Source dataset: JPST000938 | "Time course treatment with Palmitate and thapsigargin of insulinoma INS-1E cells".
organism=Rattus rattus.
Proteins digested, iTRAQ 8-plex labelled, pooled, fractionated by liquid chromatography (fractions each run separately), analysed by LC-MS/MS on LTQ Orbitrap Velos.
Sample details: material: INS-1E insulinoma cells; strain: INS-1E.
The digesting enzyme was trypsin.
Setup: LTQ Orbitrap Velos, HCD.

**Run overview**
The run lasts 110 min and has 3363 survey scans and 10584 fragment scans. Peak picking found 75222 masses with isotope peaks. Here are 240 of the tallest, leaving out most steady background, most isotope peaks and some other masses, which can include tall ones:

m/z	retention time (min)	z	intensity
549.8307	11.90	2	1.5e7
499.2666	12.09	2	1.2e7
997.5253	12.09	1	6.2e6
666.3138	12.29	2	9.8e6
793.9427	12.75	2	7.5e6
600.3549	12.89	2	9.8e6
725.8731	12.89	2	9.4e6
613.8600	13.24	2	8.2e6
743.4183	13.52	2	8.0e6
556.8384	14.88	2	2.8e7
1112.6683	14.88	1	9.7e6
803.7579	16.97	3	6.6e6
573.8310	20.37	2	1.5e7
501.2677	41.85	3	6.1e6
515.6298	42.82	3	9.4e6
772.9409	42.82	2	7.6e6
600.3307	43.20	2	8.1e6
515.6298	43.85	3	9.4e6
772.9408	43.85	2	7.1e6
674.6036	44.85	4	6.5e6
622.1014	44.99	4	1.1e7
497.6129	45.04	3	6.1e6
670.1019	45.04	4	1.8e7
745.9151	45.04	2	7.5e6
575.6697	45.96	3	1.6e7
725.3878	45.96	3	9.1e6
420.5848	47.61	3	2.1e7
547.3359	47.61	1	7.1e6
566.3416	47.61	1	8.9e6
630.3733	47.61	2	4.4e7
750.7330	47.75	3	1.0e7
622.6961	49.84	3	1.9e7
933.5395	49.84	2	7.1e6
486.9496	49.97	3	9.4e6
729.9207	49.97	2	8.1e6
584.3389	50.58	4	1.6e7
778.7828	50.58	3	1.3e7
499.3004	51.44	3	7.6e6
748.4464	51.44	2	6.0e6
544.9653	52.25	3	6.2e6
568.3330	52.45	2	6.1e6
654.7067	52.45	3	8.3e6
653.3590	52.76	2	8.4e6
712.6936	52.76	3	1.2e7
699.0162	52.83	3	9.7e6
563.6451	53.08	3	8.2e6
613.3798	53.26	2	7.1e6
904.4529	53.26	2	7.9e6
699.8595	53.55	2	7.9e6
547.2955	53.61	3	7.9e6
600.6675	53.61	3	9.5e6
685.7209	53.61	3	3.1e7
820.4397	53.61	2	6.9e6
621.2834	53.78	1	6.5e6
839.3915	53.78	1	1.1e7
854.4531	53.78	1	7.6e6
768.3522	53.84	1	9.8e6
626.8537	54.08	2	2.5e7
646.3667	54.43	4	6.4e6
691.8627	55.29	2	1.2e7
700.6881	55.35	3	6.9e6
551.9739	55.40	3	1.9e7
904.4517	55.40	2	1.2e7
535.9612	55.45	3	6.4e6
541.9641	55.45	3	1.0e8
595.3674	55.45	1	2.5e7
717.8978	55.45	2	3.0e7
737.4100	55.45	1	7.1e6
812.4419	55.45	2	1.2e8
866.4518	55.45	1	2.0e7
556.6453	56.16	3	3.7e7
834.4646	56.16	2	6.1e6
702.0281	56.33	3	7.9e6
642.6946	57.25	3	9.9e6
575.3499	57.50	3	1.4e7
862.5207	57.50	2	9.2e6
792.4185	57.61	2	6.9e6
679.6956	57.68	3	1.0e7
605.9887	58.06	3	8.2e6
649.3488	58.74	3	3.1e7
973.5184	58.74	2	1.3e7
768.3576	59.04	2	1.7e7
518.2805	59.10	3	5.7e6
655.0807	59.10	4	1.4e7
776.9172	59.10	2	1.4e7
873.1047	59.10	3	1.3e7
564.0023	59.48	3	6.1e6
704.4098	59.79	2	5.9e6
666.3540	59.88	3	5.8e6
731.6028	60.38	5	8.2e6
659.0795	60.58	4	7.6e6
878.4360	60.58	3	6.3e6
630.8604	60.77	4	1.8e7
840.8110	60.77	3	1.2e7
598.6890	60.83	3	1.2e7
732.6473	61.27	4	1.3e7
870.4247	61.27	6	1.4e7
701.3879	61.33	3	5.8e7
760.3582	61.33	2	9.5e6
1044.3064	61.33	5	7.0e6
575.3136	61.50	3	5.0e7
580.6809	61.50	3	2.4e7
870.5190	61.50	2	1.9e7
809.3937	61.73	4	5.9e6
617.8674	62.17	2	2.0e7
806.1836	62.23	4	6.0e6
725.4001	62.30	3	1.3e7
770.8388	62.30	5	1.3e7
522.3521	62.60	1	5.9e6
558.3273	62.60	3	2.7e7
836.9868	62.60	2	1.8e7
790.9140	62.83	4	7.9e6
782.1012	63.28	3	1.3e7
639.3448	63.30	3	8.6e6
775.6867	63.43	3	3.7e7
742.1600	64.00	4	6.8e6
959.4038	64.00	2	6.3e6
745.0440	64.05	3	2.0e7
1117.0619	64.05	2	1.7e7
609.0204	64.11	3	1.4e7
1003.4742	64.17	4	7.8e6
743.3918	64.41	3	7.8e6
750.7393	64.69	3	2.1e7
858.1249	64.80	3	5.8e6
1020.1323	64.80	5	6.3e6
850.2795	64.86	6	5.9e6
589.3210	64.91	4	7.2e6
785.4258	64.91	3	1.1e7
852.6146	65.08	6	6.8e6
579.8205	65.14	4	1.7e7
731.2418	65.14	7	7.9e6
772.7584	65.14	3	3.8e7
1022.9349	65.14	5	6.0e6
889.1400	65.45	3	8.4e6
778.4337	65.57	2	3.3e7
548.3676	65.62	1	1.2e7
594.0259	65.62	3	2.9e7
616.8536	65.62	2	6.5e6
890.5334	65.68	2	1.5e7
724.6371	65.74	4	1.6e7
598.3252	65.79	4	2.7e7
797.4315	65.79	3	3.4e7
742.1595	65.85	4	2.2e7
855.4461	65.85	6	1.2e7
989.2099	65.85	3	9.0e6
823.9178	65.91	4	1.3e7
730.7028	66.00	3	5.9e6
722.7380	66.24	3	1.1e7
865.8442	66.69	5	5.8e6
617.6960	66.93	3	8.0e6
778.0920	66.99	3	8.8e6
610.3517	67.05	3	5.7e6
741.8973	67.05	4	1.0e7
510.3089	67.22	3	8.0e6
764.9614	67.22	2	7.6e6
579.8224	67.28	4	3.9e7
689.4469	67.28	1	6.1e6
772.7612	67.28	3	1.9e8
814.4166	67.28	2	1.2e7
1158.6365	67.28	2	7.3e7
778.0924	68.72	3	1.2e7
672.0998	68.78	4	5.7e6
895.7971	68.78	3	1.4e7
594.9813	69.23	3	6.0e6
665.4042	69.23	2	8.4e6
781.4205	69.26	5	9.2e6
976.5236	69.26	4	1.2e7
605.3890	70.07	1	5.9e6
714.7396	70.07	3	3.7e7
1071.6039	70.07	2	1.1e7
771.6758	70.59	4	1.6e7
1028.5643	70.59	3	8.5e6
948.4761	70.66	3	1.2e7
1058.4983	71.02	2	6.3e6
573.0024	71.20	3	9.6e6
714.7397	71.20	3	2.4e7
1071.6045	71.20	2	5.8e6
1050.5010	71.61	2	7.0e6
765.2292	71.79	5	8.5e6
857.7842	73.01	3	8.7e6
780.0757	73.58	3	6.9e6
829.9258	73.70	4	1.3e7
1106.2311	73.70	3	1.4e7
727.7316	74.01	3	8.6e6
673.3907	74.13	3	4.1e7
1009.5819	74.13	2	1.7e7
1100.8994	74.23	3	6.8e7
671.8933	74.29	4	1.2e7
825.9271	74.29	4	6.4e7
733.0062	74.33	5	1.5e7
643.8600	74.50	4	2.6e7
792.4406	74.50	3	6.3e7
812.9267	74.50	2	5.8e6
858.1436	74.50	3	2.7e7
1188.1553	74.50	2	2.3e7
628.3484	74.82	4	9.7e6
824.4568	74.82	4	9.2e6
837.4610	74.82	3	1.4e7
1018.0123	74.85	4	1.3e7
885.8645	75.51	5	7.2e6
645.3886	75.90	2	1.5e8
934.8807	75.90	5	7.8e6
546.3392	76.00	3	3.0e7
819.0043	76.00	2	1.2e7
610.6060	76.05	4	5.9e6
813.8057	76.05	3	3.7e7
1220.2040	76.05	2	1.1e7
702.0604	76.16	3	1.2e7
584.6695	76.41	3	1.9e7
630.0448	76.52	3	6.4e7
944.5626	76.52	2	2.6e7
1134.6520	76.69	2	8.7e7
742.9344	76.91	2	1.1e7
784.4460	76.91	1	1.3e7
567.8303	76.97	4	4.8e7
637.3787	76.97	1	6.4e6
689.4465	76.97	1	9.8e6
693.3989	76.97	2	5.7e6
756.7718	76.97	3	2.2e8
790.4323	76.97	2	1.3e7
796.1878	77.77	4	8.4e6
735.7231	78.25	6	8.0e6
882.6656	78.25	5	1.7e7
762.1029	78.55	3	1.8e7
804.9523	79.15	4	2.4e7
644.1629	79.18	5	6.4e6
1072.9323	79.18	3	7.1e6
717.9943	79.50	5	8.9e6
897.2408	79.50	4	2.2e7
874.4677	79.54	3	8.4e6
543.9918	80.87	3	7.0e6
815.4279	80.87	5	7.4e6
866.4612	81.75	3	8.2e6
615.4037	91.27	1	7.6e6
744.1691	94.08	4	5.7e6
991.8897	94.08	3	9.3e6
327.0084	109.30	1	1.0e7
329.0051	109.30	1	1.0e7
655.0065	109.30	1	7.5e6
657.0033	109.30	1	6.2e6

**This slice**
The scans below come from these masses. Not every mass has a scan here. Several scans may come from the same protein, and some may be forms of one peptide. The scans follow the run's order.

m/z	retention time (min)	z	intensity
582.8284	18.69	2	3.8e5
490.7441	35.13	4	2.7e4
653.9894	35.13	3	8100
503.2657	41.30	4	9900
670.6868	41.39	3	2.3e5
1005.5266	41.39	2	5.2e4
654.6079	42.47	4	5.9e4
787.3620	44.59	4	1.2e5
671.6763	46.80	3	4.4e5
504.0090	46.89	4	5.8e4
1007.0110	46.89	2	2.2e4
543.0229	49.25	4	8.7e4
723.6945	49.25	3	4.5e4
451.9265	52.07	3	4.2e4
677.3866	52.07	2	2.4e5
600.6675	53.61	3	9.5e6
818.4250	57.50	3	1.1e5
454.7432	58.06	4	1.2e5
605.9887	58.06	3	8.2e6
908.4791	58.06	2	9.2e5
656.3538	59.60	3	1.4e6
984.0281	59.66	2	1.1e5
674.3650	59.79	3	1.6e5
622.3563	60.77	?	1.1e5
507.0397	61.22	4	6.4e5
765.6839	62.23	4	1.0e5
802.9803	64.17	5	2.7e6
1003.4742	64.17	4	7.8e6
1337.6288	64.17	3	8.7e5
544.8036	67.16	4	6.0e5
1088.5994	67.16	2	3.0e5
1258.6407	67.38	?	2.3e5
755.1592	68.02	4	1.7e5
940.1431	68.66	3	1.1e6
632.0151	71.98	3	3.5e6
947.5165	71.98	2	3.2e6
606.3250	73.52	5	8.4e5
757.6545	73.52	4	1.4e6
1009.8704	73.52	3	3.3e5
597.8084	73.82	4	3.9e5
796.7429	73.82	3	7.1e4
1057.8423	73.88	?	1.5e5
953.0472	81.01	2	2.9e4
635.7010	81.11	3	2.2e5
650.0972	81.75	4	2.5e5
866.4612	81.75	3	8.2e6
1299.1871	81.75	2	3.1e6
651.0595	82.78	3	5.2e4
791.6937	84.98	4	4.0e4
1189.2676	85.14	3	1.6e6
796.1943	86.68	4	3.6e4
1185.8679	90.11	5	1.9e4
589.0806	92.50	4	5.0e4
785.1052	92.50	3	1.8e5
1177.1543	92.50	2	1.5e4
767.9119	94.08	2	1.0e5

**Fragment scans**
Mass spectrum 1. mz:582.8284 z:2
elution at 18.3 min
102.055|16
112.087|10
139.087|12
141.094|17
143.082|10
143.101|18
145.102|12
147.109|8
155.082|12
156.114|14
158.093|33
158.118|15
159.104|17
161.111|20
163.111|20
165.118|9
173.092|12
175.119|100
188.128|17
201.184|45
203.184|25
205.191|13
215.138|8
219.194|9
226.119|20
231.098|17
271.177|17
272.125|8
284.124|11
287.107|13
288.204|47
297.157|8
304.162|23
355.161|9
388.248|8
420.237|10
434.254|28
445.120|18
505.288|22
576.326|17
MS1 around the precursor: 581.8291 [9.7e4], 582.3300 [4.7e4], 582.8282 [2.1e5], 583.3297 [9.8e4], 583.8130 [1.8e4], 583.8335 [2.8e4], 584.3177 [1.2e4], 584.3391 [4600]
Likeliest peptide: [iTRAQ8plex]-EAAATEIR [98%]
Source protein: C-terminal-binding protein 2 (Ctbp2, Q9EQH5, Rattus norvegicus)
Annotation: 102.06: imm(E), 112.09: imm(R-NH3), 158.09: y1-NH3+, 175.12: y1+, 271.18: y2-NH3+, 288.20: y2+, 434.25: b1+, 505.29: b2+, 576.33: b3+

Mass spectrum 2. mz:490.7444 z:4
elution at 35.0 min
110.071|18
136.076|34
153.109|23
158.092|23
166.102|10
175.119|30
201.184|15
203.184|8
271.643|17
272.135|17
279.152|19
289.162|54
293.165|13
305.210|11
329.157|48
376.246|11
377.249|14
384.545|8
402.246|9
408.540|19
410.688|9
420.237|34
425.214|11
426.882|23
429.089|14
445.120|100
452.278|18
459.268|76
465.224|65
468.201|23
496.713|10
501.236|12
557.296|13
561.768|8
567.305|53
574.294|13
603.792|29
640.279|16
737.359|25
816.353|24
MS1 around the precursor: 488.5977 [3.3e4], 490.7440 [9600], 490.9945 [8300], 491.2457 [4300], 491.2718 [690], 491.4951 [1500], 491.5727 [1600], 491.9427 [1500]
Likeliest peptide: [iTRAQ8plex]-FDDRGRGDYDGIGGR [99%]
Source protein: RNA helicase (Ddx3x, D4ADE8, Rattus norvegicus)
Annotation: 136.08: imm(Y), 158.09: y1-NH3+, 175.12: y1+, 272.14: y3-NH3+, 289.16: y3+, 305.21: intact tag, 329.16: int DRG, 402.25: y4+, 408.54: b8+++, 426.88: y12+++, 452.28: b1+, 459.27: y5+, 465.22: y13+++, 501.24: b10+++, 561.77: y11++, 567.31: b2+, 574.29: y6+, 603.79: b8-NH3++, 737.36: y7+

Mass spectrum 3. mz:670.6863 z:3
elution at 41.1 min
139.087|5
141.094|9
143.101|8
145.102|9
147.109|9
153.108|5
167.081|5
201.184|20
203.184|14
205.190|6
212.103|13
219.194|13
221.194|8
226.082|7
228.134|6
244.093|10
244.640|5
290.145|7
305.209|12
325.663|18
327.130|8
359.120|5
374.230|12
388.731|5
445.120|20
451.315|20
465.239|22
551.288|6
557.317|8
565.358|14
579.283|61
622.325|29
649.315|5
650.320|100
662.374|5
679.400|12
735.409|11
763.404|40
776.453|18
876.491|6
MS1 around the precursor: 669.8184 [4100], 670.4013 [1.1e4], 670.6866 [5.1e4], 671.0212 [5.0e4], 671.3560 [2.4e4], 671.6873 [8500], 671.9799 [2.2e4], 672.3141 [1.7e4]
Likeliest peptide: [iTRAQ8plex]-C[Carbamidomethyl]NAIINEDPNNK[iTRAQ8plex] [99%]
Source protein: Kinesin-like protein KIF1A (Kif1a, F1M4A4, Rattus norvegicus)
Annotation: 212.10: int PN, 226.08: int NE-H2O, 228.13: int IN, 244.09: int NE, 305.21: intact tag, 327.13: int DPN, 359.12: int NED, 388.73: y4++, 451.32: y1+, 465.24: b1+, 551.29: a2+, 565.36: y2+, 579.28: b2+, 622.33: a3+, 650.32: b3+, 662.37: y3-NH3+, 679.40: y3+, 735.41: a4+, 763.40: b4+, 776.45: y4+, 876.49: b5+

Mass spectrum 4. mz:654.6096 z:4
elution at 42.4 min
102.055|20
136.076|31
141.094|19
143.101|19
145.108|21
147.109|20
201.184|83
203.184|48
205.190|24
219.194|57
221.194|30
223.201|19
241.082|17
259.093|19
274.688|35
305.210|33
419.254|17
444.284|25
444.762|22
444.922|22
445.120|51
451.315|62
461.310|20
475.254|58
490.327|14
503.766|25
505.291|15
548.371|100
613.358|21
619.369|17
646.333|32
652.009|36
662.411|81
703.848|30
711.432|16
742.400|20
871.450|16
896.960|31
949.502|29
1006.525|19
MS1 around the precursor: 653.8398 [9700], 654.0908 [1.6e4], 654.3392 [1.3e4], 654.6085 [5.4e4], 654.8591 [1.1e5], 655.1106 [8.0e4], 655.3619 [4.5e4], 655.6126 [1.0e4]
Likeliest peptide: [iTRAQ8plex]-RPFEDGLGDDK[iTRAQ8plex]DPNK[iTRAQ8plex] [98%]
Source protein: Spermatid perinuclear RNA-binding protein (Strbp, Q9JKU6, Rattus norvegicus)
Annotation: 102.06: imm(E), 305.21: intact tag, 451.32: y1+, 461.31: b1+, 475.25: b5++, 503.77: b6++, 646.33: b9++, 652.01: b12+++, 662.41: y3+, 703.85: b10++, 949.50: b5+, 1006.53: b6+

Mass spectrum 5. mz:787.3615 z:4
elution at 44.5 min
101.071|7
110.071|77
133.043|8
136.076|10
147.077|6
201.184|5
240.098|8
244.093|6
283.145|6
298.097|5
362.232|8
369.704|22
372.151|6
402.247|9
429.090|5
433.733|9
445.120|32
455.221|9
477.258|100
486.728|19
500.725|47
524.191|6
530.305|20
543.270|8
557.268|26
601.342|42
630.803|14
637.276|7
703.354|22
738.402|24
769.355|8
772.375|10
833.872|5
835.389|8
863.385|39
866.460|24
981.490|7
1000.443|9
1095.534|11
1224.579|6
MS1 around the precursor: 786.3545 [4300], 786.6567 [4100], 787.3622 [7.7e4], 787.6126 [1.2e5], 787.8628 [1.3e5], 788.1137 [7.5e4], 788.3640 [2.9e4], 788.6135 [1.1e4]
Likeliest peptide: [iTRAQ8plex]-GDPEC[Carbamidomethyl]HLFYNEQQENDGAHAQRVQ [99%]
Source protein: Insulin-like growth factor-binding protein 2 (Igfbp2, P12843, Rattus norvegicus)
Annotation: 101.07: imm(Q), 110.07: imm(H), 133.04: imm(C(cam)), 136.08: imm(Y), 147.08: y1+, 244.09: int NE, 298.10: int C[Carbamidomethyl]H, 362.23: b1+, 369.70: y6++, 372.15: int NEQ, 402.25: y3+, 433.73: y8++, 477.26: b2+, 500.73: b6++, 524.19: int PEC[Carbamidomethyl]H, 530.31: y4+, 557.27: b7++, 601.34: y5+, 630.80: b8++, 637.28: int PEC[Carbamidomethyl]HL, 703.35: b4+, 738.40: y6+, 769.36: b10++, 833.87: b11++, 835.39: a5+, 863.39: b5+, 866.46: y8+, 981.49: y9+, 1000.44: b6+, 1095.53: y10+, 1224.58: y11+

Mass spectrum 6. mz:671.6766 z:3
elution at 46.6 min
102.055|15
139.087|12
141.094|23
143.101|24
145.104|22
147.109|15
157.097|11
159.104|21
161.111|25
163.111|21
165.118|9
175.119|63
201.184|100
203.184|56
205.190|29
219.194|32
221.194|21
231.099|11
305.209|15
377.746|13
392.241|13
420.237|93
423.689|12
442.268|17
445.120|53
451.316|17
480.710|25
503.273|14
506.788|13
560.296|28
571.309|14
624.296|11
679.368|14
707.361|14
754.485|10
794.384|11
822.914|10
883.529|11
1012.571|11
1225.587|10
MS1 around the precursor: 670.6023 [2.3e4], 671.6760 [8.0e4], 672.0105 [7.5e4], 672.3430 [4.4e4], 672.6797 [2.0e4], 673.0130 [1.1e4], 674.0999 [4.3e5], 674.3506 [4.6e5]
Likeliest peptide: [iTRAQ8plex]-DM[Oxidation]GFTEEEFK[iTRAQ8plex]R [99%]
Source protein: Adenosine deaminase (Ada, Q920P6, Rattus norvegicus)
Annotation: 102.06: imm(E), 175.12: y1+, 305.21: intact tag, 377.75: y3++, 392.24: a1+, 420.24: b1+, 442.27: y4++, 503.27: b2-CH4SO+, 506.79: y5++, 560.30: b3-CH4SO+, 571.31: y6++, 624.30: b3+, 707.36: b4-CH4SO+, 754.49: y3+, 883.53: y4+, 1012.57: y5+

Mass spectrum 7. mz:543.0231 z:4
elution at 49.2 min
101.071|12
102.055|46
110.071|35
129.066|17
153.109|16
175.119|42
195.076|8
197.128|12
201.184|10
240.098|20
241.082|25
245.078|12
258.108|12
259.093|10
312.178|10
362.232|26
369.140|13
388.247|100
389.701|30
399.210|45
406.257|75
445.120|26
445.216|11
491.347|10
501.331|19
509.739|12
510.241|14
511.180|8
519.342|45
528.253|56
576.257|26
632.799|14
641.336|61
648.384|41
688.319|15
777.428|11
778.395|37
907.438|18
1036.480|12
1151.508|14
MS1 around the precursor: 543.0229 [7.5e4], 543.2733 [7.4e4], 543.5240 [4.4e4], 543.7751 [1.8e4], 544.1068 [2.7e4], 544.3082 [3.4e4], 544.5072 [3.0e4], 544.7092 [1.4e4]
Likeliest peptide: [iTRAQ8plex]-TIEEQLDEEHLESHR [99%]
Source protein: A-kinase anchor protein 2 (Akap2, Q5U301, Rattus norvegicus)
Annotation: 101.07: imm(Q), 102.06: imm(E), 110.07: imm(H), 175.12: y1+, 240.10: int EQ-H2O, 241.08: int EE-H2O, 245.08: int DE, 258.11: int EQ, 259.09: int EE, 312.18: y2+, 389.70: y6++, 399.21: y3+, 406.26: b1+, 445.22: y7-H2O++, 491.35: a2+, 501.33: b2-H2O+, 509.74: y8-H2O++, 510.24: y4-H2O+, 511.18: int DEEH, 519.34: b2+, 528.25: y4+, 576.26: y9++, 632.80: y10++, 641.34: y5+, 648.38: b3+, 688.32: y11-NH3++, 777.43: b4+, 778.40: y6+, 907.44: y7+, 1036.48: y8+, 1151.51: y9+

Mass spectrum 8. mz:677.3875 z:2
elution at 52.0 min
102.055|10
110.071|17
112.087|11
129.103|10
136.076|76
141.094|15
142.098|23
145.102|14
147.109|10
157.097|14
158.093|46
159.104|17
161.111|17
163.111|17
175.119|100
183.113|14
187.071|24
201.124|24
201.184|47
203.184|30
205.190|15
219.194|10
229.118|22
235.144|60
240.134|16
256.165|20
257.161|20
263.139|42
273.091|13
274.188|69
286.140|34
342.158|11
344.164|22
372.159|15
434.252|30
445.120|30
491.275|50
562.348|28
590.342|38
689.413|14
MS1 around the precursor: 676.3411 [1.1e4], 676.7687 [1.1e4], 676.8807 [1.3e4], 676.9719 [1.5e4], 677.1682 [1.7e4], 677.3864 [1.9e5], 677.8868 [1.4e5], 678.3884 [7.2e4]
Likeliest peptide: [iTRAQ8plex]-EGVVYVEVR [99%]
Source protein: Adenosine deaminase (Ada, Q920P6, Rattus norvegicus)
Annotation: 102.06: imm(E), 112.09: imm(R-NH3), 129.10: int GV-CO, 136.08: imm(Y), 157.10: int GV, 158.09: y1-NH3+, 175.12: y1+, 201.12: int VE-CO, 229.12: int VE, 235.14: int VY-CO, 256.17: int GVV, 257.16: y2-NH3+, 263.14: int VY, 274.19: y2+, 434.25: b1+, 491.28: b2+, 562.35: a3+, 590.34: b3+, 689.41: b4+

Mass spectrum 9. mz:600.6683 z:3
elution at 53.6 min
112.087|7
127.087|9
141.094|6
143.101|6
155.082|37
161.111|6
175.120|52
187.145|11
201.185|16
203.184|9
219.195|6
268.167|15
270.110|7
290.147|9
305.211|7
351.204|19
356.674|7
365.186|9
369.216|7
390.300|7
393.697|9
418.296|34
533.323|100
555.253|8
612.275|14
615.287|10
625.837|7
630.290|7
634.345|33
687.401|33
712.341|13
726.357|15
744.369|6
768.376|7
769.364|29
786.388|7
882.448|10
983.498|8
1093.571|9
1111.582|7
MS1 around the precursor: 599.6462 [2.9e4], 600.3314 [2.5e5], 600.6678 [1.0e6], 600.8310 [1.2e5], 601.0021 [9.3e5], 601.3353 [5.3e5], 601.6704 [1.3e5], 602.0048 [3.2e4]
Likeliest peptide: [iTRAQ8plex]-LDPGLTLGPGERDR [99%]
Source protein: Kinesin-like protein KIFC1 (Kifc1, Q5XI63, Rattus norvegicus)
Annotation: 112.09: imm(R-NH3), 127.09: int PG-CO, 155.08: int PG, 175.12: y1+, 268.17: int PGL, 270.11: int DPG, 290.15: y2+, 305.21: intact tag, 356.67: y6-NH3++, 365.19: y6++, 369.22: int PGLT, 390.30: a1+, 393.70: y7++, 418.30: b1+, 533.32: b2+, 555.25: int PGERD, 615.29: y5-NH3+, 634.35: y12++, 687.40: b4+, 712.34: y6-NH3+, 768.38: y7-H2O+, 769.36: y7-NH3+, 786.39: y7+, 882.45: y8-NH3+, 983.50: y9-NH3+

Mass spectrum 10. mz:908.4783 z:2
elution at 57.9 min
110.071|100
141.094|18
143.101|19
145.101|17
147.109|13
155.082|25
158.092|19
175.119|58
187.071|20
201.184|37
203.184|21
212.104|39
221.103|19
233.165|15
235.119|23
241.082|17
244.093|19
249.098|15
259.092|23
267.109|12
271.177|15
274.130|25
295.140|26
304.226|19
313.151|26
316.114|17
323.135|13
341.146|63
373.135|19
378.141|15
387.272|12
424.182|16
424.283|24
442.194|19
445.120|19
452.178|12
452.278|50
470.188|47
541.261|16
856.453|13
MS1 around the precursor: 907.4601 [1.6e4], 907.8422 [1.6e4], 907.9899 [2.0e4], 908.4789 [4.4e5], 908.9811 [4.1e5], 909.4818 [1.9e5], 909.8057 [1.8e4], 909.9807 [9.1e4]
Likeliest peptide: [iTRAQ8plex]-FLEEHPGGEEVLR [90%]
Source protein: Cytochrome b5 (Cyb5a, P00173, Rattus norvegicus)
Annotation: 110.07: imm(H), 158.09: y1-NH3+, 175.12: y1+, 212.10: int PGG, 244.09: int GGE, 271.18: y2-NH3+, 316.11: int GEE, 341.15: int PGGE, 373.14: int GGEE, 387.27: y3+, 424.28: a1+, 452.28: b1+, 470.19: int PGGEE, 856.45: y8+

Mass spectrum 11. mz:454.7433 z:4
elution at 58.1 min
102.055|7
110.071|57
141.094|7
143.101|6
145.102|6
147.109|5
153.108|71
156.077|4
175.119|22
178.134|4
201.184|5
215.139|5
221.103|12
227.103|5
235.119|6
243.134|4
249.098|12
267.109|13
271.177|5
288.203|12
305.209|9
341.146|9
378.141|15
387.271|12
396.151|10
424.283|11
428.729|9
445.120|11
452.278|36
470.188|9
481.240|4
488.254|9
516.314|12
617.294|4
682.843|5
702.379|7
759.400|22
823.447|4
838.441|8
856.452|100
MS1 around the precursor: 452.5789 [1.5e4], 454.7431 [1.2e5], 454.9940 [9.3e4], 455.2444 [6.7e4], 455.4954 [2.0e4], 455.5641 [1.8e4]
Same neutral mass as scan 10, in a different charge state and at about the same time. The peaks in common include scan 10's b1+, y1+, y3+ and y8+.
Likeliest peptide: [iTRAQ8plex]-FLEEHPGGEEVLR [99%]
Source protein: Cytochrome b5 (Cyb5a, P00173, Rattus norvegicus)
Annotation: 102.06: imm(E), 110.07: imm(H), 175.12: y1+, 215.14: int LE-CO, 235.12: int HP, 243.13: int LE, 249.10: int EH-H2O, 267.11: int EH, 271.18: y2-NH3+, 288.20: y2+, 305.21: intact tag, 341.15: int PGGE, 378.14: int EEH-H2O, 387.27: y3+, 396.15: int EEH, 424.28: a1+, 428.73: y8++, 452.28: b1+, 470.19: int PGGEE, 488.25: y9-H2O++, 516.31: y4+, 617.29: y11-H2O++, 682.84: y12++, 702.38: y6+, 759.40: y7+, 823.45: b4+, 838.44: y8-H2O+, 856.45: y8+

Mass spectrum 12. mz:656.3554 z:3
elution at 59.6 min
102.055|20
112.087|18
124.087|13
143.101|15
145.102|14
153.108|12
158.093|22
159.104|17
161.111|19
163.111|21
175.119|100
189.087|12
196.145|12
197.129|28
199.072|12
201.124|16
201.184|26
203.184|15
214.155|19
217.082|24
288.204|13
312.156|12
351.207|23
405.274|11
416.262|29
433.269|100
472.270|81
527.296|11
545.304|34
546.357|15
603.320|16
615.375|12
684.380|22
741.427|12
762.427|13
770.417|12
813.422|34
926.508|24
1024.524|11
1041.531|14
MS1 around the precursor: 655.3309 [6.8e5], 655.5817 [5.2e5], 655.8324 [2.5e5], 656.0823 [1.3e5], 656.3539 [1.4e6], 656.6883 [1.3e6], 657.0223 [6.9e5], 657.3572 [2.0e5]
Likeliest peptide: [iTRAQ8plex]-QLSEFDIEREQLR [99%]
Source protein: CTTNBP2 N-terminal like (Cttnbp2nl, A0ABK0LXY2, Rattus norvegicus)
Annotation: 102.06: imm(E), 112.09: imm(R-NH3), 158.09: y1-NH3+, 175.12: y1+, 189.09: int SE-CO, 199.07: int SE-H2O, 201.12: int LS, 217.08: int SE, 288.20: y2+, 351.21: y5++, 405.27: a1+, 416.26: y3+, 433.27: b1+, 472.27: y7++, 527.30: y4-H2O+, 545.30: y4+, 546.36: b2+, 603.32: y9++, 615.38: b3-H2O+, 684.38: y5-NH3+, 762.43: b4+, 813.42: y6-NH3+, 926.51: y7-NH3+, 1024.52: b6+, 1041.53: y8-NH3+

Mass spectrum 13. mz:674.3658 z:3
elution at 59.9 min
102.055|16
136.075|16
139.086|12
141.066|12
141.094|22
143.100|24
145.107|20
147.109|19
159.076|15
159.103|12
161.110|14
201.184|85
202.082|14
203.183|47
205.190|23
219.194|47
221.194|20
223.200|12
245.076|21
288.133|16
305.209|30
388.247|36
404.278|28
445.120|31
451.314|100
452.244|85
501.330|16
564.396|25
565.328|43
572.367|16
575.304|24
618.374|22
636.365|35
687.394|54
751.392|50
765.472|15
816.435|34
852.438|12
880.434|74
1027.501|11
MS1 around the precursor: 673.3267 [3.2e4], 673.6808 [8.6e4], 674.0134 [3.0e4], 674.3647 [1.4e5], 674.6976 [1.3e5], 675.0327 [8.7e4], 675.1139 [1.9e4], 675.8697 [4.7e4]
Likeliest peptide: [iTRAQ8plex]-M[Oxidation]LADEFGTASNIK[iTRAQ8plex] [99%]
Source protein: Eukaryotic peptide chain release factor subunit 1 (Etf1, Q5U2Q7, Rattus norvegicus)
Annotation: 102.06: imm(E), 305.21: intact tag, 451.31: y1+, 452.24: b1+, 501.33: b2-CH4SO+, 564.40: y2+, 565.33: b2+, 572.37: b3-CH4SO+, 636.37: b3+, 687.39: b4-CH4SO+, 751.39: b4+, 765.47: y4+, 816.44: b5-CH4SO+, 852.44: a5+, 880.43: b5+, 1027.50: b6+

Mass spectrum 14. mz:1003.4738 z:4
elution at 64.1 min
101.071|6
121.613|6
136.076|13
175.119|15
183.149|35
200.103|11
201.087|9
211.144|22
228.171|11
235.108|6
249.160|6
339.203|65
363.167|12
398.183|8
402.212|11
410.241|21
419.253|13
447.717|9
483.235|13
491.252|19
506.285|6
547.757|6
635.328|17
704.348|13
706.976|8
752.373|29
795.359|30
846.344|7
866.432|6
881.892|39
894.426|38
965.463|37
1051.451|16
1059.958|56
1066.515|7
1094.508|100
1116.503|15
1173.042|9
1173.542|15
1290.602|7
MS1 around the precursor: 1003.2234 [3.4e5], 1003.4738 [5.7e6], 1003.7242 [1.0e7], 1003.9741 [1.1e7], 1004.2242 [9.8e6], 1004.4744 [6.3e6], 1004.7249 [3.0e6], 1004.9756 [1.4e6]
Likeliest peptide: [iTRAQ8plex]-NSEC[Carbamidomethyl]VAEPIQAYIIPSGDAHQSEYIAPC[Carbamidomethyl]DC[Carbamidomethyl]RR [90%]
Source protein: Xaa-Pro aminopeptidase 1 (Xpnpep1, O54975, Rattus norvegicus)
Annotation: 101.07: imm(Q), 136.08: imm(Y), 175.12: y1+, 183.15: int PI-CO, 200.10: int QA, 201.09: int AE, 211.14: int PI, 235.11: int AY, 339.20: int PIQ, 363.17: int QAY, 410.24: int PIQA, 419.25: b1+, 491.25: y3+, 506.29: b2+, 635.33: b3+, 706.98: y18+++, 795.36: b4+, 866.43: a5+, 881.89: y14++, 894.43: b5+, 965.46: b6+, 1051.45: y18-NH3++, 1059.96: y18++, 1066.52: a7+, 1094.51: b7+, 1116.50: y19++, 1173.04: y20++, 1173.54: b8-H2O+

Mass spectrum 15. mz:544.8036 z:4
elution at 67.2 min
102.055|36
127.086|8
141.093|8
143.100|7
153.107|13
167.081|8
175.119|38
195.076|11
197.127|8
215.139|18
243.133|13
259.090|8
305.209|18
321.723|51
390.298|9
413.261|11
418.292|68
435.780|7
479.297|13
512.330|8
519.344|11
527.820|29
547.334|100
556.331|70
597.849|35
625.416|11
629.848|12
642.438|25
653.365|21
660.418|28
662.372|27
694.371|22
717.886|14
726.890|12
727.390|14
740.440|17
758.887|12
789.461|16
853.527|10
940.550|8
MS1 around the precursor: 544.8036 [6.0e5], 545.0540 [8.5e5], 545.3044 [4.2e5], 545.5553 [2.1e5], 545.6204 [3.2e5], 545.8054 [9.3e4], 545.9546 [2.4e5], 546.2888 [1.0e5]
Likeliest peptide: [iTRAQ8plex]-IELEEM[Oxidation]GPSLDLVVRR [99%]
Source protein: Ribosome production factor 2 homolog (Rpf2, A0A8I5ZMX0, Rattus norvegicus)
Annotation: 102.06: imm(E), 175.12: y1+, 215.14: int EL-CO, 243.13: int EL, 259.09: int EE, 305.21: intact tag, 321.72: y5++, 390.30: a1+, 413.26: y3-NH3+, 418.29: b1+, 435.78: y7++, 479.30: y8++, 512.33: y4-NH3+, 519.34: a2+, 527.82: y9++, 547.33: b2+, 556.33: y10++, 597.85: y11-CH4SO++, 625.42: y5-NH3+, 629.85: y11++, 642.44: y5+, 660.42: b3+, 662.37: y12-CH4SO++, 694.37: y12++, 726.89: y13-CH4SO++, 727.39: y13-CH4SO++ isotope, 740.44: y6-NH3+, 758.89: y13++, 789.46: b4+, 853.53: y7-NH3+, 940.55: y8-NH3+

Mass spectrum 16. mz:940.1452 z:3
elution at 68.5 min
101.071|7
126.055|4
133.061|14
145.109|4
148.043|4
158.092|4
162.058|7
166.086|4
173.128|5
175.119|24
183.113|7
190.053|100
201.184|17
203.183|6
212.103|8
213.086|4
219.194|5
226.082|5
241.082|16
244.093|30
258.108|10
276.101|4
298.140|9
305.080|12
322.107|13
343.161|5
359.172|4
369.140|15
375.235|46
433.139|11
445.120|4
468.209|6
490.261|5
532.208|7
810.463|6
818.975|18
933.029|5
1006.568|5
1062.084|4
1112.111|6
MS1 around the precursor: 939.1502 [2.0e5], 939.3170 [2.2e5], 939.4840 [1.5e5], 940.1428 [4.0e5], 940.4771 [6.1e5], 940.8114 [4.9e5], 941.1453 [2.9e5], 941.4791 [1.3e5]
Likeliest peptide: [Acetyl]-M[Oxidation]DQVM[Oxidation]QFVEPSRQFVK[iTRAQ8plex]DSIR [99%]
Source protein: Protein transport protein Sec61 subunit gamma (Q6TXH8, Rattus norvegicus)
Annotation: 101.07: imm(Q), 158.09: y1-NH3+, 162.06: a1+, 175.12: y1+, 190.05: b1+, 241.08: b2-CH4SO+, 244.09: int DQ, 276.10: int M[Oxidation]Q, 305.08: b2+, 343.16: int DQV, 369.14: b3-CH4SO+, 375.24: y3+, 433.14: b3+, 468.21: b4-CH4SO+, 490.26: y4+, 532.21: b4+, 810.46: y11-NH3++, 818.98: y11++, 933.03: y13++, 1006.57: y14++, 1062.08: y15-NH3++

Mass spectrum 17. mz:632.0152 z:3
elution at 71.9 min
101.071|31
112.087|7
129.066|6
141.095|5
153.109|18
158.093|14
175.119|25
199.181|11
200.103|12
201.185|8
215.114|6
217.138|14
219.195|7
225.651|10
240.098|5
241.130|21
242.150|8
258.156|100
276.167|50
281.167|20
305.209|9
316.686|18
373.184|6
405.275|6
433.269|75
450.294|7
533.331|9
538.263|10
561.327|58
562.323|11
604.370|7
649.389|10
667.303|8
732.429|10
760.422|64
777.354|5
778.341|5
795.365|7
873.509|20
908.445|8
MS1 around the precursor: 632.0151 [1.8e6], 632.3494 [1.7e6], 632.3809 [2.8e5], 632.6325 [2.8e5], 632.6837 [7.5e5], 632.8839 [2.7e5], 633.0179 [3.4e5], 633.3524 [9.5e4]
Likeliest peptide: [iTRAQ8plex]-QQAQILLQEFDTR [99%]
Source protein: Dystonin (Dst, A0A8I5ZQD4, Rattus norvegicus)
Annotation: 101.07: imm(Q), 112.09: imm(R-NH3), 158.09: y1-NH3+, 175.12: y1+, 200.10: int QA, 242.15: int QI, 258.16: y2-H2O+, 276.17: y2+, 305.21: intact tag, 373.18: y3-H2O+, 405.28: a1+, 433.27: b1+, 533.33: a2+, 538.26: y4+, 561.33: b2+, 562.32: b2+ isotope, 604.37: a3+, 667.30: y5+, 732.43: a4+, 760.42: b4+, 777.35: y6-H2O+, 778.34: y6-NH3+, 795.37: y6+, 873.51: b5+, 908.45: y7+

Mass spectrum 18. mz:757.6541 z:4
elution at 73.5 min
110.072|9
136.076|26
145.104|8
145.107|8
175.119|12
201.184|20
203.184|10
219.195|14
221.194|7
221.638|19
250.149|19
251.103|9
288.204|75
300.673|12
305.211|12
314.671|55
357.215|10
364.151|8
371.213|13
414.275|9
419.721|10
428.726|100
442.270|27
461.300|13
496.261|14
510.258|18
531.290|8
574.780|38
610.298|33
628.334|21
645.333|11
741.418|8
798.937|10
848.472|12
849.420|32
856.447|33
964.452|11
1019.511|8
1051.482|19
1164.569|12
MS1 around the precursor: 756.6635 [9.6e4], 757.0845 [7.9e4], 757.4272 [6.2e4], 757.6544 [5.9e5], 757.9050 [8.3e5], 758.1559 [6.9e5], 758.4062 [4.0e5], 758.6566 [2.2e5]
Likeliest peptide: [iTRAQ8plex]-HGEIDYEAIVK[iTRAQ8plex]LSDGFNGADLR [99%]
Source protein: 26S proteasome regulatory subunit 10B (Psmc6, A6KDZ6, Rattus norvegicus)
Annotation: 110.07: imm(H), 136.08: imm(Y), 175.12: y1+, 221.64: b1++, 250.15: b2++, 288.20: y2+, 305.21: intact tag, 314.67: b3++, 364.15: int YEA, 371.21: b4++, 414.28: a1+, 419.72: b5-H2O++, 428.73: b5++, 442.27: b1+, 510.26: b6++, 531.29: y5+, 574.78: b7++, 610.30: b8++, 628.33: b3+, 645.33: y6+, 741.42: b4+, 798.94: y12++, 848.47: y13++, 849.42: y8+, 856.45: b5+, 964.45: y9+, 1019.51: b6+, 1051.48: y10+, 1164.57: y11+

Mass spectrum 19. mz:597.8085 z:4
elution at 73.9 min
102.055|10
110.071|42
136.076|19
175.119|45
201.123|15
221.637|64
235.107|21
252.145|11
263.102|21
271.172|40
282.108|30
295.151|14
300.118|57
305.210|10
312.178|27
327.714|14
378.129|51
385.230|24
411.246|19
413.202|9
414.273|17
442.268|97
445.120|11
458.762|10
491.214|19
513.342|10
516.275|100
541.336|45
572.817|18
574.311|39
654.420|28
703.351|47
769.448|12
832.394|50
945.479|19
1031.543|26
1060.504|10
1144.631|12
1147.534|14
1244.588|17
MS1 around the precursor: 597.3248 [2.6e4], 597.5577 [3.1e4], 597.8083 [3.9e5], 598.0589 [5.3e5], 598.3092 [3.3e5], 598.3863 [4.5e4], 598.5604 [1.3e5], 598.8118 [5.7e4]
Likeliest peptide: [iTRAQ8plex]-HVIN[Deamidated]FDLPSDIEEYVHR [99%]
Source protein: RNA helicase (Ddx3x, D4ADE8, Rattus norvegicus)
Annotation: 102.06: imm(E), 110.07: imm(H), 136.08: imm(Y), 175.12: y1+, 221.64: b1++, 235.11: int N[Deamidated]F-CO, 263.10: int N[Deamidated]F, 271.17: b2++, 282.11: int PSD-H2O, 295.15: y2-NH3+, 300.12: int PSD, 305.21: intact tag, 312.18: y2+, 327.71: b3++, 378.13: int N[Deamidated]FD, 385.23: b4++, 411.25: y3+, 413.20: int DLPS, 414.27: a1+, 442.27: b1+, 458.76: b5++, 491.21: int IN[Deamidated]FD, 513.34: a2+, 516.28: b6++, 541.34: b2+, 572.82: b7++, 574.31: y4+, 654.42: b3+, 703.35: y5+, 769.45: b4+, 832.39: y6+, 945.48: y7+, 1031.54: b6+, 1060.50: y8+, 1144.63: b7+, 1147.53: y9+, 1244.59: y10+

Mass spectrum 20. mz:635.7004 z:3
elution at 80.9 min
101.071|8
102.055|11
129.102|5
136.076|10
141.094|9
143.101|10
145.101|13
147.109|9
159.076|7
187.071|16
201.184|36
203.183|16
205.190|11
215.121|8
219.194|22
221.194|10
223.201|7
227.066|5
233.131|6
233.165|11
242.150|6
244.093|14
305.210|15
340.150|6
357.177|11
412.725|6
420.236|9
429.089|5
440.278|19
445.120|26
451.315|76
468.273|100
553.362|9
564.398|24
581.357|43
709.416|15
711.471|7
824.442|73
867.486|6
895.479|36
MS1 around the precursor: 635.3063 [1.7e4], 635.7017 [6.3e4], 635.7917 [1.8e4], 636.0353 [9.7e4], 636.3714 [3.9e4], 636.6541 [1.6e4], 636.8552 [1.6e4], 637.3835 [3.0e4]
Likeliest peptide: [iTRAQ8plex]-YLQDALGEFIK[iTRAQ8plex] [99%]
Source protein: Disabled homolog 2-interacting protein (Dab2ip, Q6P730, Rattus norvegicus)
Annotation: 101.07: imm(Q), 102.06: imm(E), 136.08: imm(Y), 159.08: int DA-CO, 187.07: int DA, 242.15: int LQ, 244.09: int QD, 305.21: intact tag, 357.18: int LQD, 440.28: a1+, 451.32: y1+, 468.27: b1+, 553.36: a2+, 564.40: y2+, 581.36: b2+, 709.42: b3+, 711.47: y3+, 824.44: b4+, 867.49: a5+, 895.48: b5+

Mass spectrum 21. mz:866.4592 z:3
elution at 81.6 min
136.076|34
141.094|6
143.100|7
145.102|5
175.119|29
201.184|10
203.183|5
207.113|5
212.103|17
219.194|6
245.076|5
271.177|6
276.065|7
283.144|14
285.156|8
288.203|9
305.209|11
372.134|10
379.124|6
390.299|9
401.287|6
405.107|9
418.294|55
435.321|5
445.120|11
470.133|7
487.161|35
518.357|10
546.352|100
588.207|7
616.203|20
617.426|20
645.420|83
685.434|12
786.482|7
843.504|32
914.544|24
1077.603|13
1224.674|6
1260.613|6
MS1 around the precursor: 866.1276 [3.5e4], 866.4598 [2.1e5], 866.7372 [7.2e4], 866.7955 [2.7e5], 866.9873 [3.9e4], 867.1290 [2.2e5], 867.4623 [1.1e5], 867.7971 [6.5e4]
Likeliest peptide: [iTRAQ8plex]-IQVPNC[Carbamidomethyl]DEIFYAGTGNLLLR [99%]
Source protein: Coatomer subunit alpha (Copa, G3V6T1, Rattus norvegicus)
Annotation: 136.08: imm(Y), 175.12: y1+, 212.10: int PN, 245.08: int DE, 271.18: y2-NH3+, 276.07: int C[Carbamidomethyl]D, 285.16: int GNL, 288.20: y2+, 305.21: intact tag, 372.13: int PNC[Carbamidomethyl], 390.30: a1+, 401.29: y3+, 405.11: int C[Carbamidomethyl]DE, 418.29: b1+, 487.16: int PNC[Carbamidomethyl]D, 518.36: a2+, 546.35: b2+, 616.20: int PNC[Carbamidomethyl]DE, 617.43: a3+, 645.42: b3+, 685.43: y6+, 786.48: y7+, 843.50: y8+, 914.54: y9+, 1077.60: y10+, 1224.67: y11+, 1260.61: b8+

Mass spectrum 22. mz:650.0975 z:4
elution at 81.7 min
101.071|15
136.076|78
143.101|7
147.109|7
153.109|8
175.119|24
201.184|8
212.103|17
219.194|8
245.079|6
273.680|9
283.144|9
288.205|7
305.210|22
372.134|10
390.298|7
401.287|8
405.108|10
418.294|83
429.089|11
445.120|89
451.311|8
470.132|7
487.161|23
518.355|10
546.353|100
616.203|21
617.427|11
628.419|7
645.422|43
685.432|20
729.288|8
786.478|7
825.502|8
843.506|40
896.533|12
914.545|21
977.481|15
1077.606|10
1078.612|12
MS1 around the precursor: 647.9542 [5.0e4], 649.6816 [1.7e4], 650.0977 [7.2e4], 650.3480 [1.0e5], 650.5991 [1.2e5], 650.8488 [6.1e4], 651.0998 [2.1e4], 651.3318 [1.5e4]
Same neutral mass as scan 21, at another charge and at about the same time. Shared peaks include that scan's y1+, y2+, y3+, y6+, y7+, y8+, y9+ and y10+.
Likeliest peptide: [iTRAQ8plex]-IQVPNC[Carbamidomethyl]DEIFYAGTGNLLLR [99%]
Source protein: Coatomer subunit alpha (Copa, G3V6T1, Rattus norvegicus)
Annotation: 101.07: imm(Q), 136.08: imm(Y), 175.12: y1+, 212.10: int PN, 245.08: int DE, 288.21: y2+, 305.21: intact tag, 372.13: int PNC[Carbamidomethyl], 390.30: a1+, 401.29: y3+, 405.11: int C[Carbamidomethyl]DE, 418.29: b1+, 487.16: int PNC[Carbamidomethyl]D, 518.36: a2+, 546.35: b2+, 616.20: int PNC[Carbamidomethyl]DE, 617.43: a3+, 628.42: y5+, 645.42: b3+, 685.43: y6+, 729.29: int PNC[Carbamidomethyl]DEI, 786.48: y7+, 825.50: y8-H2O+, 843.51: y8+, 896.53: y9-H2O+, 914.55: y9+, 1077.61: y10+, 1078.61: y10+ isotope

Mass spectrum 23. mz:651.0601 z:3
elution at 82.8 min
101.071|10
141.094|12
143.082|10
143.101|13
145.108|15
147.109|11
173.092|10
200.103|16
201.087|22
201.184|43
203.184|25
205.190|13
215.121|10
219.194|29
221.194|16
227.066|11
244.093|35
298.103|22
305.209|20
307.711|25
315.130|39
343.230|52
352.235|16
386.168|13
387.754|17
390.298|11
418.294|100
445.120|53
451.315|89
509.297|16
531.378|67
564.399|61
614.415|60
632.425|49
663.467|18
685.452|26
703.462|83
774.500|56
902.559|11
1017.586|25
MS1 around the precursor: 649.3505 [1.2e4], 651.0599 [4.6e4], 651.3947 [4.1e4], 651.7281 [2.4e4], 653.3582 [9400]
Likeliest peptide: [iTRAQ8plex]-LLTAAQDAAEVLK[iTRAQ8plex] [99%]
Source protein: Torsin-1A-interacting protein 1 (Tor1aip1, Q5PQX1, Rattus norvegicus)
Annotation: 101.07: imm(Q), 143.08: int AA, 173.09: int TA, 200.10: int AQ, 201.09: int AE, 244.09: int QD, 305.21: intact tag, 315.13: int AQD, 386.17: int AAQD, 387.75: y4-H2O++, 390.30: a1+, 418.29: b1+, 451.32: y1+, 531.38: b2+, 564.40: y2+, 614.42: b3-H2O+, 632.43: b3+, 663.47: y3+, 685.45: b4-H2O+, 703.46: b4+, 774.50: b5+, 902.56: b6+, 1017.59: b7+

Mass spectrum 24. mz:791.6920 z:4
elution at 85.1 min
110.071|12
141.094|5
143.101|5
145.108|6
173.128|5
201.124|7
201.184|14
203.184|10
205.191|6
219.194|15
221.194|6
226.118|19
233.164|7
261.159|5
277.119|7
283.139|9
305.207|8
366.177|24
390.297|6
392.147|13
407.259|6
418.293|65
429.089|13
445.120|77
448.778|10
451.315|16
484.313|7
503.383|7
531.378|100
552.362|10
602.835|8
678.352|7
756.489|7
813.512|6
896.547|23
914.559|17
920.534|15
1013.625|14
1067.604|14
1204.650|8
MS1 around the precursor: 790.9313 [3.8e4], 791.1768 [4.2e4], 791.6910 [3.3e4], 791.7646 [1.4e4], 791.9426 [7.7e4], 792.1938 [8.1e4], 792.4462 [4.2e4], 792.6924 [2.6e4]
Likeliest peptide: [iTRAQ8plex]-LLPQGTVIFEDISIEHFEGT[Dehydrated]VTK[iTRAQ8plex] [65%]; or [iTRAQ8plex]-LLPQGTVIFEDISIEHFE[Dehydrated]GTVTK[iTRAQ8plex] [20%]
Source protein: Cold shock domain-containing protein E1 (Csde1, P18395, Rattus norvegicus)
Annotation (first sequence): 110.07: imm(H), 173.13: int TV-CO, 201.12: int TV, 226.12: int PQ, 233.16: int IF-CO, 261.16: int IF, 277.12: int FE, 283.14: int PQG, 305.21: intact tag, 390.30: a1+, 392.15: int FED, 418.29: b1+, 451.32: y1+, 503.38: a2+, 531.38: b2+, 552.36: y2+, 602.84: y8++, 756.49: b4+, 813.51: b5+, 896.55: b6-H2O+, 914.56: b6+, 920.53: y6+, 1013.63: b7+, 1067.60: y7+, 1204.65: y8+

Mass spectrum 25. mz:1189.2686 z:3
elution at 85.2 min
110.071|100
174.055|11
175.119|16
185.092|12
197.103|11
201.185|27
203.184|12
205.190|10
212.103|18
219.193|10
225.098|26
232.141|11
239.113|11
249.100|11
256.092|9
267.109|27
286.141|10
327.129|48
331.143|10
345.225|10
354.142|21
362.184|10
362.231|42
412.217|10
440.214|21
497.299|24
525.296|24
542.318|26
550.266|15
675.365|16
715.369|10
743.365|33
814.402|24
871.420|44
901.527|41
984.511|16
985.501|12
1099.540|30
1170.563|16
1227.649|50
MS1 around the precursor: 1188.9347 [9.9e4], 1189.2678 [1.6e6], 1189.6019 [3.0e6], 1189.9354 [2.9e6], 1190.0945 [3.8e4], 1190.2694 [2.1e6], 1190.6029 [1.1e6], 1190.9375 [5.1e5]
Likeliest peptide: [iTRAQ8plex]-GYW[Dioxidation]AGLDASAQTTSHELTIPNDLIGC[Carbamidomethyl]IIGR [40%]
Source protein: Poly(rC) binding protein 2 (Pcbp2, A0A8I6AP00, Rattus norvegicus), if the peptide is right
Annotation: 110.07: imm(H), 175.12: y1+, 197.10: int SH-CO, 212.10: int PN, 225.10: int SH, 232.14: y2+, 239.11: int HE-CO, 249.10: int HE-H2O, 267.11: int HE, 286.14: int GLD, 327.13: int PND, 331.14: int IGC[Carbamidomethyl], 345.23: y3+, 354.14: int SHE, 362.23: b1+, 440.21: int IPND, 497.30: a2+, 525.30: b2+, 675.37: y6+, 715.37: a3+, 743.37: b3+, 814.40: b4+, 871.42: b5+, 901.53: y8+, 984.51: b6+, 985.50: b6+ isotope, 1099.54: b7+, 1170.56: b8+, 1227.65: y11+

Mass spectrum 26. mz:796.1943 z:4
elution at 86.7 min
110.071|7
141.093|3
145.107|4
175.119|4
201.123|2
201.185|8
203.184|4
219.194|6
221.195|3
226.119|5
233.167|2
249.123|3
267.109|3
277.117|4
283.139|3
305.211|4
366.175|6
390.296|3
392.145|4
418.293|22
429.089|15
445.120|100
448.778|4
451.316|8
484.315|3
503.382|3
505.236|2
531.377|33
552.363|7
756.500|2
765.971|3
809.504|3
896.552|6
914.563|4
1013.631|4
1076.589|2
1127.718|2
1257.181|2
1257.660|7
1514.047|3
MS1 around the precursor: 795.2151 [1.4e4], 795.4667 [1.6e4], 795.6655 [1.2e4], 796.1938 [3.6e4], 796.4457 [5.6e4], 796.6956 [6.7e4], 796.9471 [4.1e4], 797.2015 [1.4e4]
Likeliest peptide: [iTRAQ8plex]-LLPQGTVIFEDISIEHFEGTVTK[iTRAQ8plex] [90%]
Source protein: Cold shock domain-containing protein E1 (Csde1, P18395, Rattus norvegicus)
Annotation: 110.07: imm(H), 283.14: int PQG, 305.21: intact tag, 390.30: a1+, 392.15: int FED, 418.29: b1+, 451.32: y1+, 503.38: a2+, 505.24: int IFED, 531.38: b2+, 552.36: y2+, 756.50: b4+, 809.50: y5+, 896.55: b6-H2O+, 914.56: b6+, 1013.63: b7+, 1257.18: b20-H2O++, 1257.66: b20-NH3++

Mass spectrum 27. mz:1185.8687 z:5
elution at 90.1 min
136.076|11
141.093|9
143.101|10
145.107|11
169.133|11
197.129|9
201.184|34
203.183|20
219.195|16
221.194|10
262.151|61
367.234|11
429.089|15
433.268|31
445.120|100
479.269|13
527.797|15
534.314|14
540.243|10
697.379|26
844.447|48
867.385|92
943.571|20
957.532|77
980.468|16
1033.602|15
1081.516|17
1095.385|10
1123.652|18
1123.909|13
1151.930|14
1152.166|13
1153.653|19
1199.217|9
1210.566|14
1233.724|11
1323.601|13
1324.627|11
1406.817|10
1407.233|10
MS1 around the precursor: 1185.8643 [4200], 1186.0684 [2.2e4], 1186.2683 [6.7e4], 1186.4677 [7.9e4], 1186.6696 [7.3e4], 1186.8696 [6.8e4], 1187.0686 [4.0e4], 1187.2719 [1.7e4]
Likeliest peptide: no peptide assigned

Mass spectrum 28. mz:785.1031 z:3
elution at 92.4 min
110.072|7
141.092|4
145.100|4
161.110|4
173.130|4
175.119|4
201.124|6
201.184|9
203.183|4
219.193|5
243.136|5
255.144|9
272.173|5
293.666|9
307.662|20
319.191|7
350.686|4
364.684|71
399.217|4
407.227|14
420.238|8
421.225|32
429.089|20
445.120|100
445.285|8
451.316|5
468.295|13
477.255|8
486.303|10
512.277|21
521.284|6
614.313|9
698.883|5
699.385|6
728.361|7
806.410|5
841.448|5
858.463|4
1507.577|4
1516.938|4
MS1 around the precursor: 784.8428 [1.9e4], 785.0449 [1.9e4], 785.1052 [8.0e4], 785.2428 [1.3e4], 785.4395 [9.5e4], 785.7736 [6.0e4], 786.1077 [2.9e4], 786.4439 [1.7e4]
Likeliest peptide: [iTRAQ8plex]-DGHNLISLLEVLSGDTLPR [99%]
Source protein: Dystonin (Dst, A0A8I5ZQD4, Rattus norvegicus)
Annotation: 110.07: imm(H), 173.13: int IS-CO, 175.12: y1+, 201.12: int IS, 243.14: int LE, 255.14: y2-NH3+, 272.17: y2+, 307.66: b3++, 364.68: b4++, 420.24: b1+, 421.23: b5++, 468.30: y4-H2O+, 477.26: b2+, 486.30: y4+, 512.28: b7-H2O++, 521.28: b7++, 614.31: b3+, 698.88: b10++, 699.39: b10++ isotope, 728.36: b4+, 841.45: b5+, 858.46: y8+

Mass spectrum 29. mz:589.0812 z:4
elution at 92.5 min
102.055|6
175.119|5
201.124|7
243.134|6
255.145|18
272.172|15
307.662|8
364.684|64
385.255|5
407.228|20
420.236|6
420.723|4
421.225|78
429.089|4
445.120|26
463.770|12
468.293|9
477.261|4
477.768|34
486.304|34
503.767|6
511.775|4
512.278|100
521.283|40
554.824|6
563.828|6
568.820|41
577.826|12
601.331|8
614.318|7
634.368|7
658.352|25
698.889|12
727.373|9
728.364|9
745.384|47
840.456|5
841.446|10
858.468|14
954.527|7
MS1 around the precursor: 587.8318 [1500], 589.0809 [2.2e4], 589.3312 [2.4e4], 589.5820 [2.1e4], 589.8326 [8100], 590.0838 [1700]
Same neutral mass as scan 28, in a different charge state and at about the same time. Shared peaks include that scan's b5+, b5++, b7++, b10++, y1+, y2+, y4+ and y8+.
Likeliest peptide: [iTRAQ8plex]-DGHNLISLLEVLSGDTLPR [99%]
Source protein: Dystonin (Dst, A0A8I5ZQD4, Rattus norvegicus)
Annotation: 102.06: imm(E), 175.12: y1+, 201.12: int IS, 243.13: int LE, 255.15: y2-NH3+, 272.17: y2+, 307.66: b3++, 364.68: b4++, 385.26: y3+, 420.24: b1+, 421.23: b5++, 468.29: y4-H2O+, 477.26: b2+, 477.77: b6++, 486.30: y4+, 512.28: b7-H2O++, 521.28: b7++, 568.82: b8-H2O++, 577.83: b8++, 601.33: y5+, 614.32: b3+, 634.37: b9++, 658.35: y6+, 698.89: b10++, 727.37: y7-H2O+, 728.36: b4+, 745.38: y7+, 840.46: y8-H2O+, 841.45: b5+, 858.47: y8+, 954.53: b6+

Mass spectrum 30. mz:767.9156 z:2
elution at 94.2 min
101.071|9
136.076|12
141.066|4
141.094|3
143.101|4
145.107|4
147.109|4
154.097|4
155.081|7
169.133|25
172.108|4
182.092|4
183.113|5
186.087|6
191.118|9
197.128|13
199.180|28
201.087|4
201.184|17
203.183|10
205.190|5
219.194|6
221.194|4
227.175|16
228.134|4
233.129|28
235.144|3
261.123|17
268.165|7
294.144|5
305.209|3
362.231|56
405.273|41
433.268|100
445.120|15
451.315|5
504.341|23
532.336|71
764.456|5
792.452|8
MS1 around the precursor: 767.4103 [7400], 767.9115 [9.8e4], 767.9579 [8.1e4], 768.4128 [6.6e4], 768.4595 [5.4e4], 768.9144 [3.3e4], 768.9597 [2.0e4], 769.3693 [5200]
Likeliest peptide: no reliable match

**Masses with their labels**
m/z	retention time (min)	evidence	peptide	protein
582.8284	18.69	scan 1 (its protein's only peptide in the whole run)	[iTRAQ8plex]-EAAATEIR	Ctbp2 (rests on one peptide)
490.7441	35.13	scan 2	[iTRAQ8plex]-FDDRGRGDYDGIGGR	Ddx3x
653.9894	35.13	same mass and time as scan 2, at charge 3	[iTRAQ8plex]-FDDRGRGDYDGIGGR	Ddx3x
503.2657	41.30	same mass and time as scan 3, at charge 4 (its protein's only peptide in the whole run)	[iTRAQ8plex]-C[Carbamidomethyl]NAIINEDPNNK[iTRAQ8plex]	Kif1a (rests on one peptide)
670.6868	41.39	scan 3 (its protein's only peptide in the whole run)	[iTRAQ8plex]-C[Carbamidomethyl]NAIINEDPNNK[iTRAQ8plex]	Kif1a (rests on one peptide)
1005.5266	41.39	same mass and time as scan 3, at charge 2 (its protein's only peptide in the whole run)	[iTRAQ8plex]-C[Carbamidomethyl]NAIINEDPNNK[iTRAQ8plex]	Kif1a (rests on one peptide)
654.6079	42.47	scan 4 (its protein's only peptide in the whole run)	[iTRAQ8plex]-RPFEDGLGDDK[iTRAQ8plex]DPNK[iTRAQ8plex]	Strbp (rests on one peptide)
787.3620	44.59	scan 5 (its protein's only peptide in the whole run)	[iTRAQ8plex]-GDPEC[Carbamidomethyl]HLFYNEQQENDGAHAQRVQ	Igfbp2 (rests on one peptide)
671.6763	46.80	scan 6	[iTRAQ8plex]-DM[Oxidation]GFTEEEFK[iTRAQ8plex]R	Ada
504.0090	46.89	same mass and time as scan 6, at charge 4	[iTRAQ8plex]-DM[Oxidation]GFTEEEFK[iTRAQ8plex]R	Ada
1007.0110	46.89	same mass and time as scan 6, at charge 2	[iTRAQ8plex]-DM[Oxidation]GFTEEEFK[iTRAQ8plex]R	Ada
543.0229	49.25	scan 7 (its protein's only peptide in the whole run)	[iTRAQ8plex]-TIEEQLDEEHLESHR	Akap2 (rests on one peptide)
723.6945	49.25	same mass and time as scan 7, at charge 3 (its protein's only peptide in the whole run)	[iTRAQ8plex]-TIEEQLDEEHLESHR	Akap2 (rests on one peptide)
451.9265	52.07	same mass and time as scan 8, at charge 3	[iTRAQ8plex]-EGVVYVEVR	Ada
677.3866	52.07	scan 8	[iTRAQ8plex]-EGVVYVEVR	Ada
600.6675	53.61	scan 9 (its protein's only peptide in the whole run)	[iTRAQ8plex]-LDPGLTLGPGERDR	Kifc1 (rests on one peptide)
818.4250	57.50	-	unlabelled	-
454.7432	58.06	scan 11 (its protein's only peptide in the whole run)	[iTRAQ8plex]-FLEEHPGGEEVLR	Cyb5a (rests on one peptide)
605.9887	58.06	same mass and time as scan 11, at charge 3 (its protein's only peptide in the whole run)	[iTRAQ8plex]-FLEEHPGGEEVLR	Cyb5a (rests on one peptide)
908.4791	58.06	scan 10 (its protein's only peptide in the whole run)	[iTRAQ8plex]-FLEEHPGGEEVLR	Cyb5a (rests on one peptide)
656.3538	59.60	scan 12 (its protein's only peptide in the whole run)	[iTRAQ8plex]-QLSEFDIEREQLR	Cttnbp2nl (rests on one peptide)
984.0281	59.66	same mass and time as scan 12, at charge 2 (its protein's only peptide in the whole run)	[iTRAQ8plex]-QLSEFDIEREQLR	Cttnbp2nl (rests on one peptide)
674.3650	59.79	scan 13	[iTRAQ8plex]-M[Oxidation]LADEFGTASNIK[iTRAQ8plex]	Etf1
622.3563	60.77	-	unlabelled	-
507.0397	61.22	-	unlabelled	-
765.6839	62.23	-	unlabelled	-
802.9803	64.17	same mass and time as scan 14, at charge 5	[iTRAQ8plex]-NSEC[Carbamidomethyl]VAEPIQAYIIPSGDAHQSEYIAPC[Carbamidomethyl]DC[Carbamidomethyl]RR	Xpnpep1
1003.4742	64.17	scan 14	[iTRAQ8plex]-NSEC[Carbamidomethyl]VAEPIQAYIIPSGDAHQSEYIAPC[Carbamidomethyl]DC[Carbamidomethyl]RR	Xpnpep1
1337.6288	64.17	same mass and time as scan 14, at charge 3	[iTRAQ8plex]-NSEC[Carbamidomethyl]VAEPIQAYIIPSGDAHQSEYIAPC[Carbamidomethyl]DC[Carbamidomethyl]RR	Xpnpep1
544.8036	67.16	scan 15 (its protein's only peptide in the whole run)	[iTRAQ8plex]-IELEEM[Oxidation]GPSLDLVVRR	Rpf2 (rests on one peptide)
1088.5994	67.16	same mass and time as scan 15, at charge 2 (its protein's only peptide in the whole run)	[iTRAQ8plex]-IELEEM[Oxidation]GPSLDLVVRR	Rpf2 (rests on one peptide)
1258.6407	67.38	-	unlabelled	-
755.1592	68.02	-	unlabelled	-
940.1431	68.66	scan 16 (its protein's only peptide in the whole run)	[Acetyl]-M[Oxidation]DQVM[Oxidation]QFVEPSRQFVK[iTRAQ8plex]DSIR	Protein transport protein Sec61 subunit gamma (Q6TXH8) (rests on one peptide)
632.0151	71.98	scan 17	[iTRAQ8plex]-QQAQILLQEFDTR	Dst
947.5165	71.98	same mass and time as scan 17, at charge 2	[iTRAQ8plex]-QQAQILLQEFDTR	Dst
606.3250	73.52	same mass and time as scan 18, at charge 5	[iTRAQ8plex]-HGEIDYEAIVK[iTRAQ8plex]LSDGFNGADLR	Psmc6
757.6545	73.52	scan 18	[iTRAQ8plex]-HGEIDYEAIVK[iTRAQ8plex]LSDGFNGADLR	Psmc6
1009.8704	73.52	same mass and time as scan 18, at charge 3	[iTRAQ8plex]-HGEIDYEAIVK[iTRAQ8plex]LSDGFNGADLR	Psmc6
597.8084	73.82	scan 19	[iTRAQ8plex]-HVIN[Deamidated]FDLPSDIEEYVHR	Ddx3x
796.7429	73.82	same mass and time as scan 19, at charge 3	[iTRAQ8plex]-HVIN[Deamidated]FDLPSDIEEYVHR	Ddx3x
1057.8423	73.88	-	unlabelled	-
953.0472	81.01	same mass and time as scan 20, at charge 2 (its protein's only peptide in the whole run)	[iTRAQ8plex]-YLQDALGEFIK[iTRAQ8plex]	Dab2ip (rests on one peptide)
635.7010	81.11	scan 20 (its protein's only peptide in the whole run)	[iTRAQ8plex]-YLQDALGEFIK[iTRAQ8plex]	Dab2ip (rests on one peptide)
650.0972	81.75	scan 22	[iTRAQ8plex]-IQVPNC[Carbamidomethyl]DEIFYAGTGNLLLR	Copa
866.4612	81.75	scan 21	[iTRAQ8plex]-IQVPNC[Carbamidomethyl]DEIFYAGTGNLLLR	Copa
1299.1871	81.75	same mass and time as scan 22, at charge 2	[iTRAQ8plex]-IQVPNC[Carbamidomethyl]DEIFYAGTGNLLLR	Copa
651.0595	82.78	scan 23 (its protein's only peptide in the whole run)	[iTRAQ8plex]-LLTAAQDAAEVLK[iTRAQ8plex]	Tor1aip1 (rests on one peptide)
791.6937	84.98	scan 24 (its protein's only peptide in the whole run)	[iTRAQ8plex]-LLPQGTVIFEDISIEHFEGT[Dehydrated]VTK[iTRAQ8plex] (site uncertain)	Csde1 (rests on one peptide)
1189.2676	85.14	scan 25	[iTRAQ8plex]-GYW[Dioxidation]AGLDASAQTTSHELTIPNDLIGC[Carbamidomethyl]IIGR (only a guess)	Pcbp2, if the peptide is right
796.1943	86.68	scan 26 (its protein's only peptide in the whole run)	[iTRAQ8plex]-LLPQGTVIFEDISIEHFEGTVTK[iTRAQ8plex]	Csde1 (rests on one peptide)
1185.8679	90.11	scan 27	unlabelled	-
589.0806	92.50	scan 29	[iTRAQ8plex]-DGHNLISLLEVLSGDTLPR	Dst
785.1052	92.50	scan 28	[iTRAQ8plex]-DGHNLISLLEVLSGDTLPR	Dst
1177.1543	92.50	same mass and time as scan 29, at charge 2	[iTRAQ8plex]-DGHNLISLLEVLSGDTLPR	Dst
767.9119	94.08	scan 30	unlabelled	-

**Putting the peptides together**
- Scans 2 and 19: 2 peptides of RNA helicase (Ddx3x, D4ADE8, Rattus norvegicus). These scans cover residues 96-110 and 512-528 of its 662 residues.
- Scans 6 and 8: 2 peptides of Adenosine deaminase (Ada, Q920P6, Rattus norvegicus). These scans cover residues 93-101 and 314-324 of its 352 residues.
- Scans 17, 28 and 29: 2 peptides of Dystonin (Dst, A0A8I5ZQD4, Rattus norvegicus). These scans cover residues 243-261 and 4759-4771 of its 7701 residues.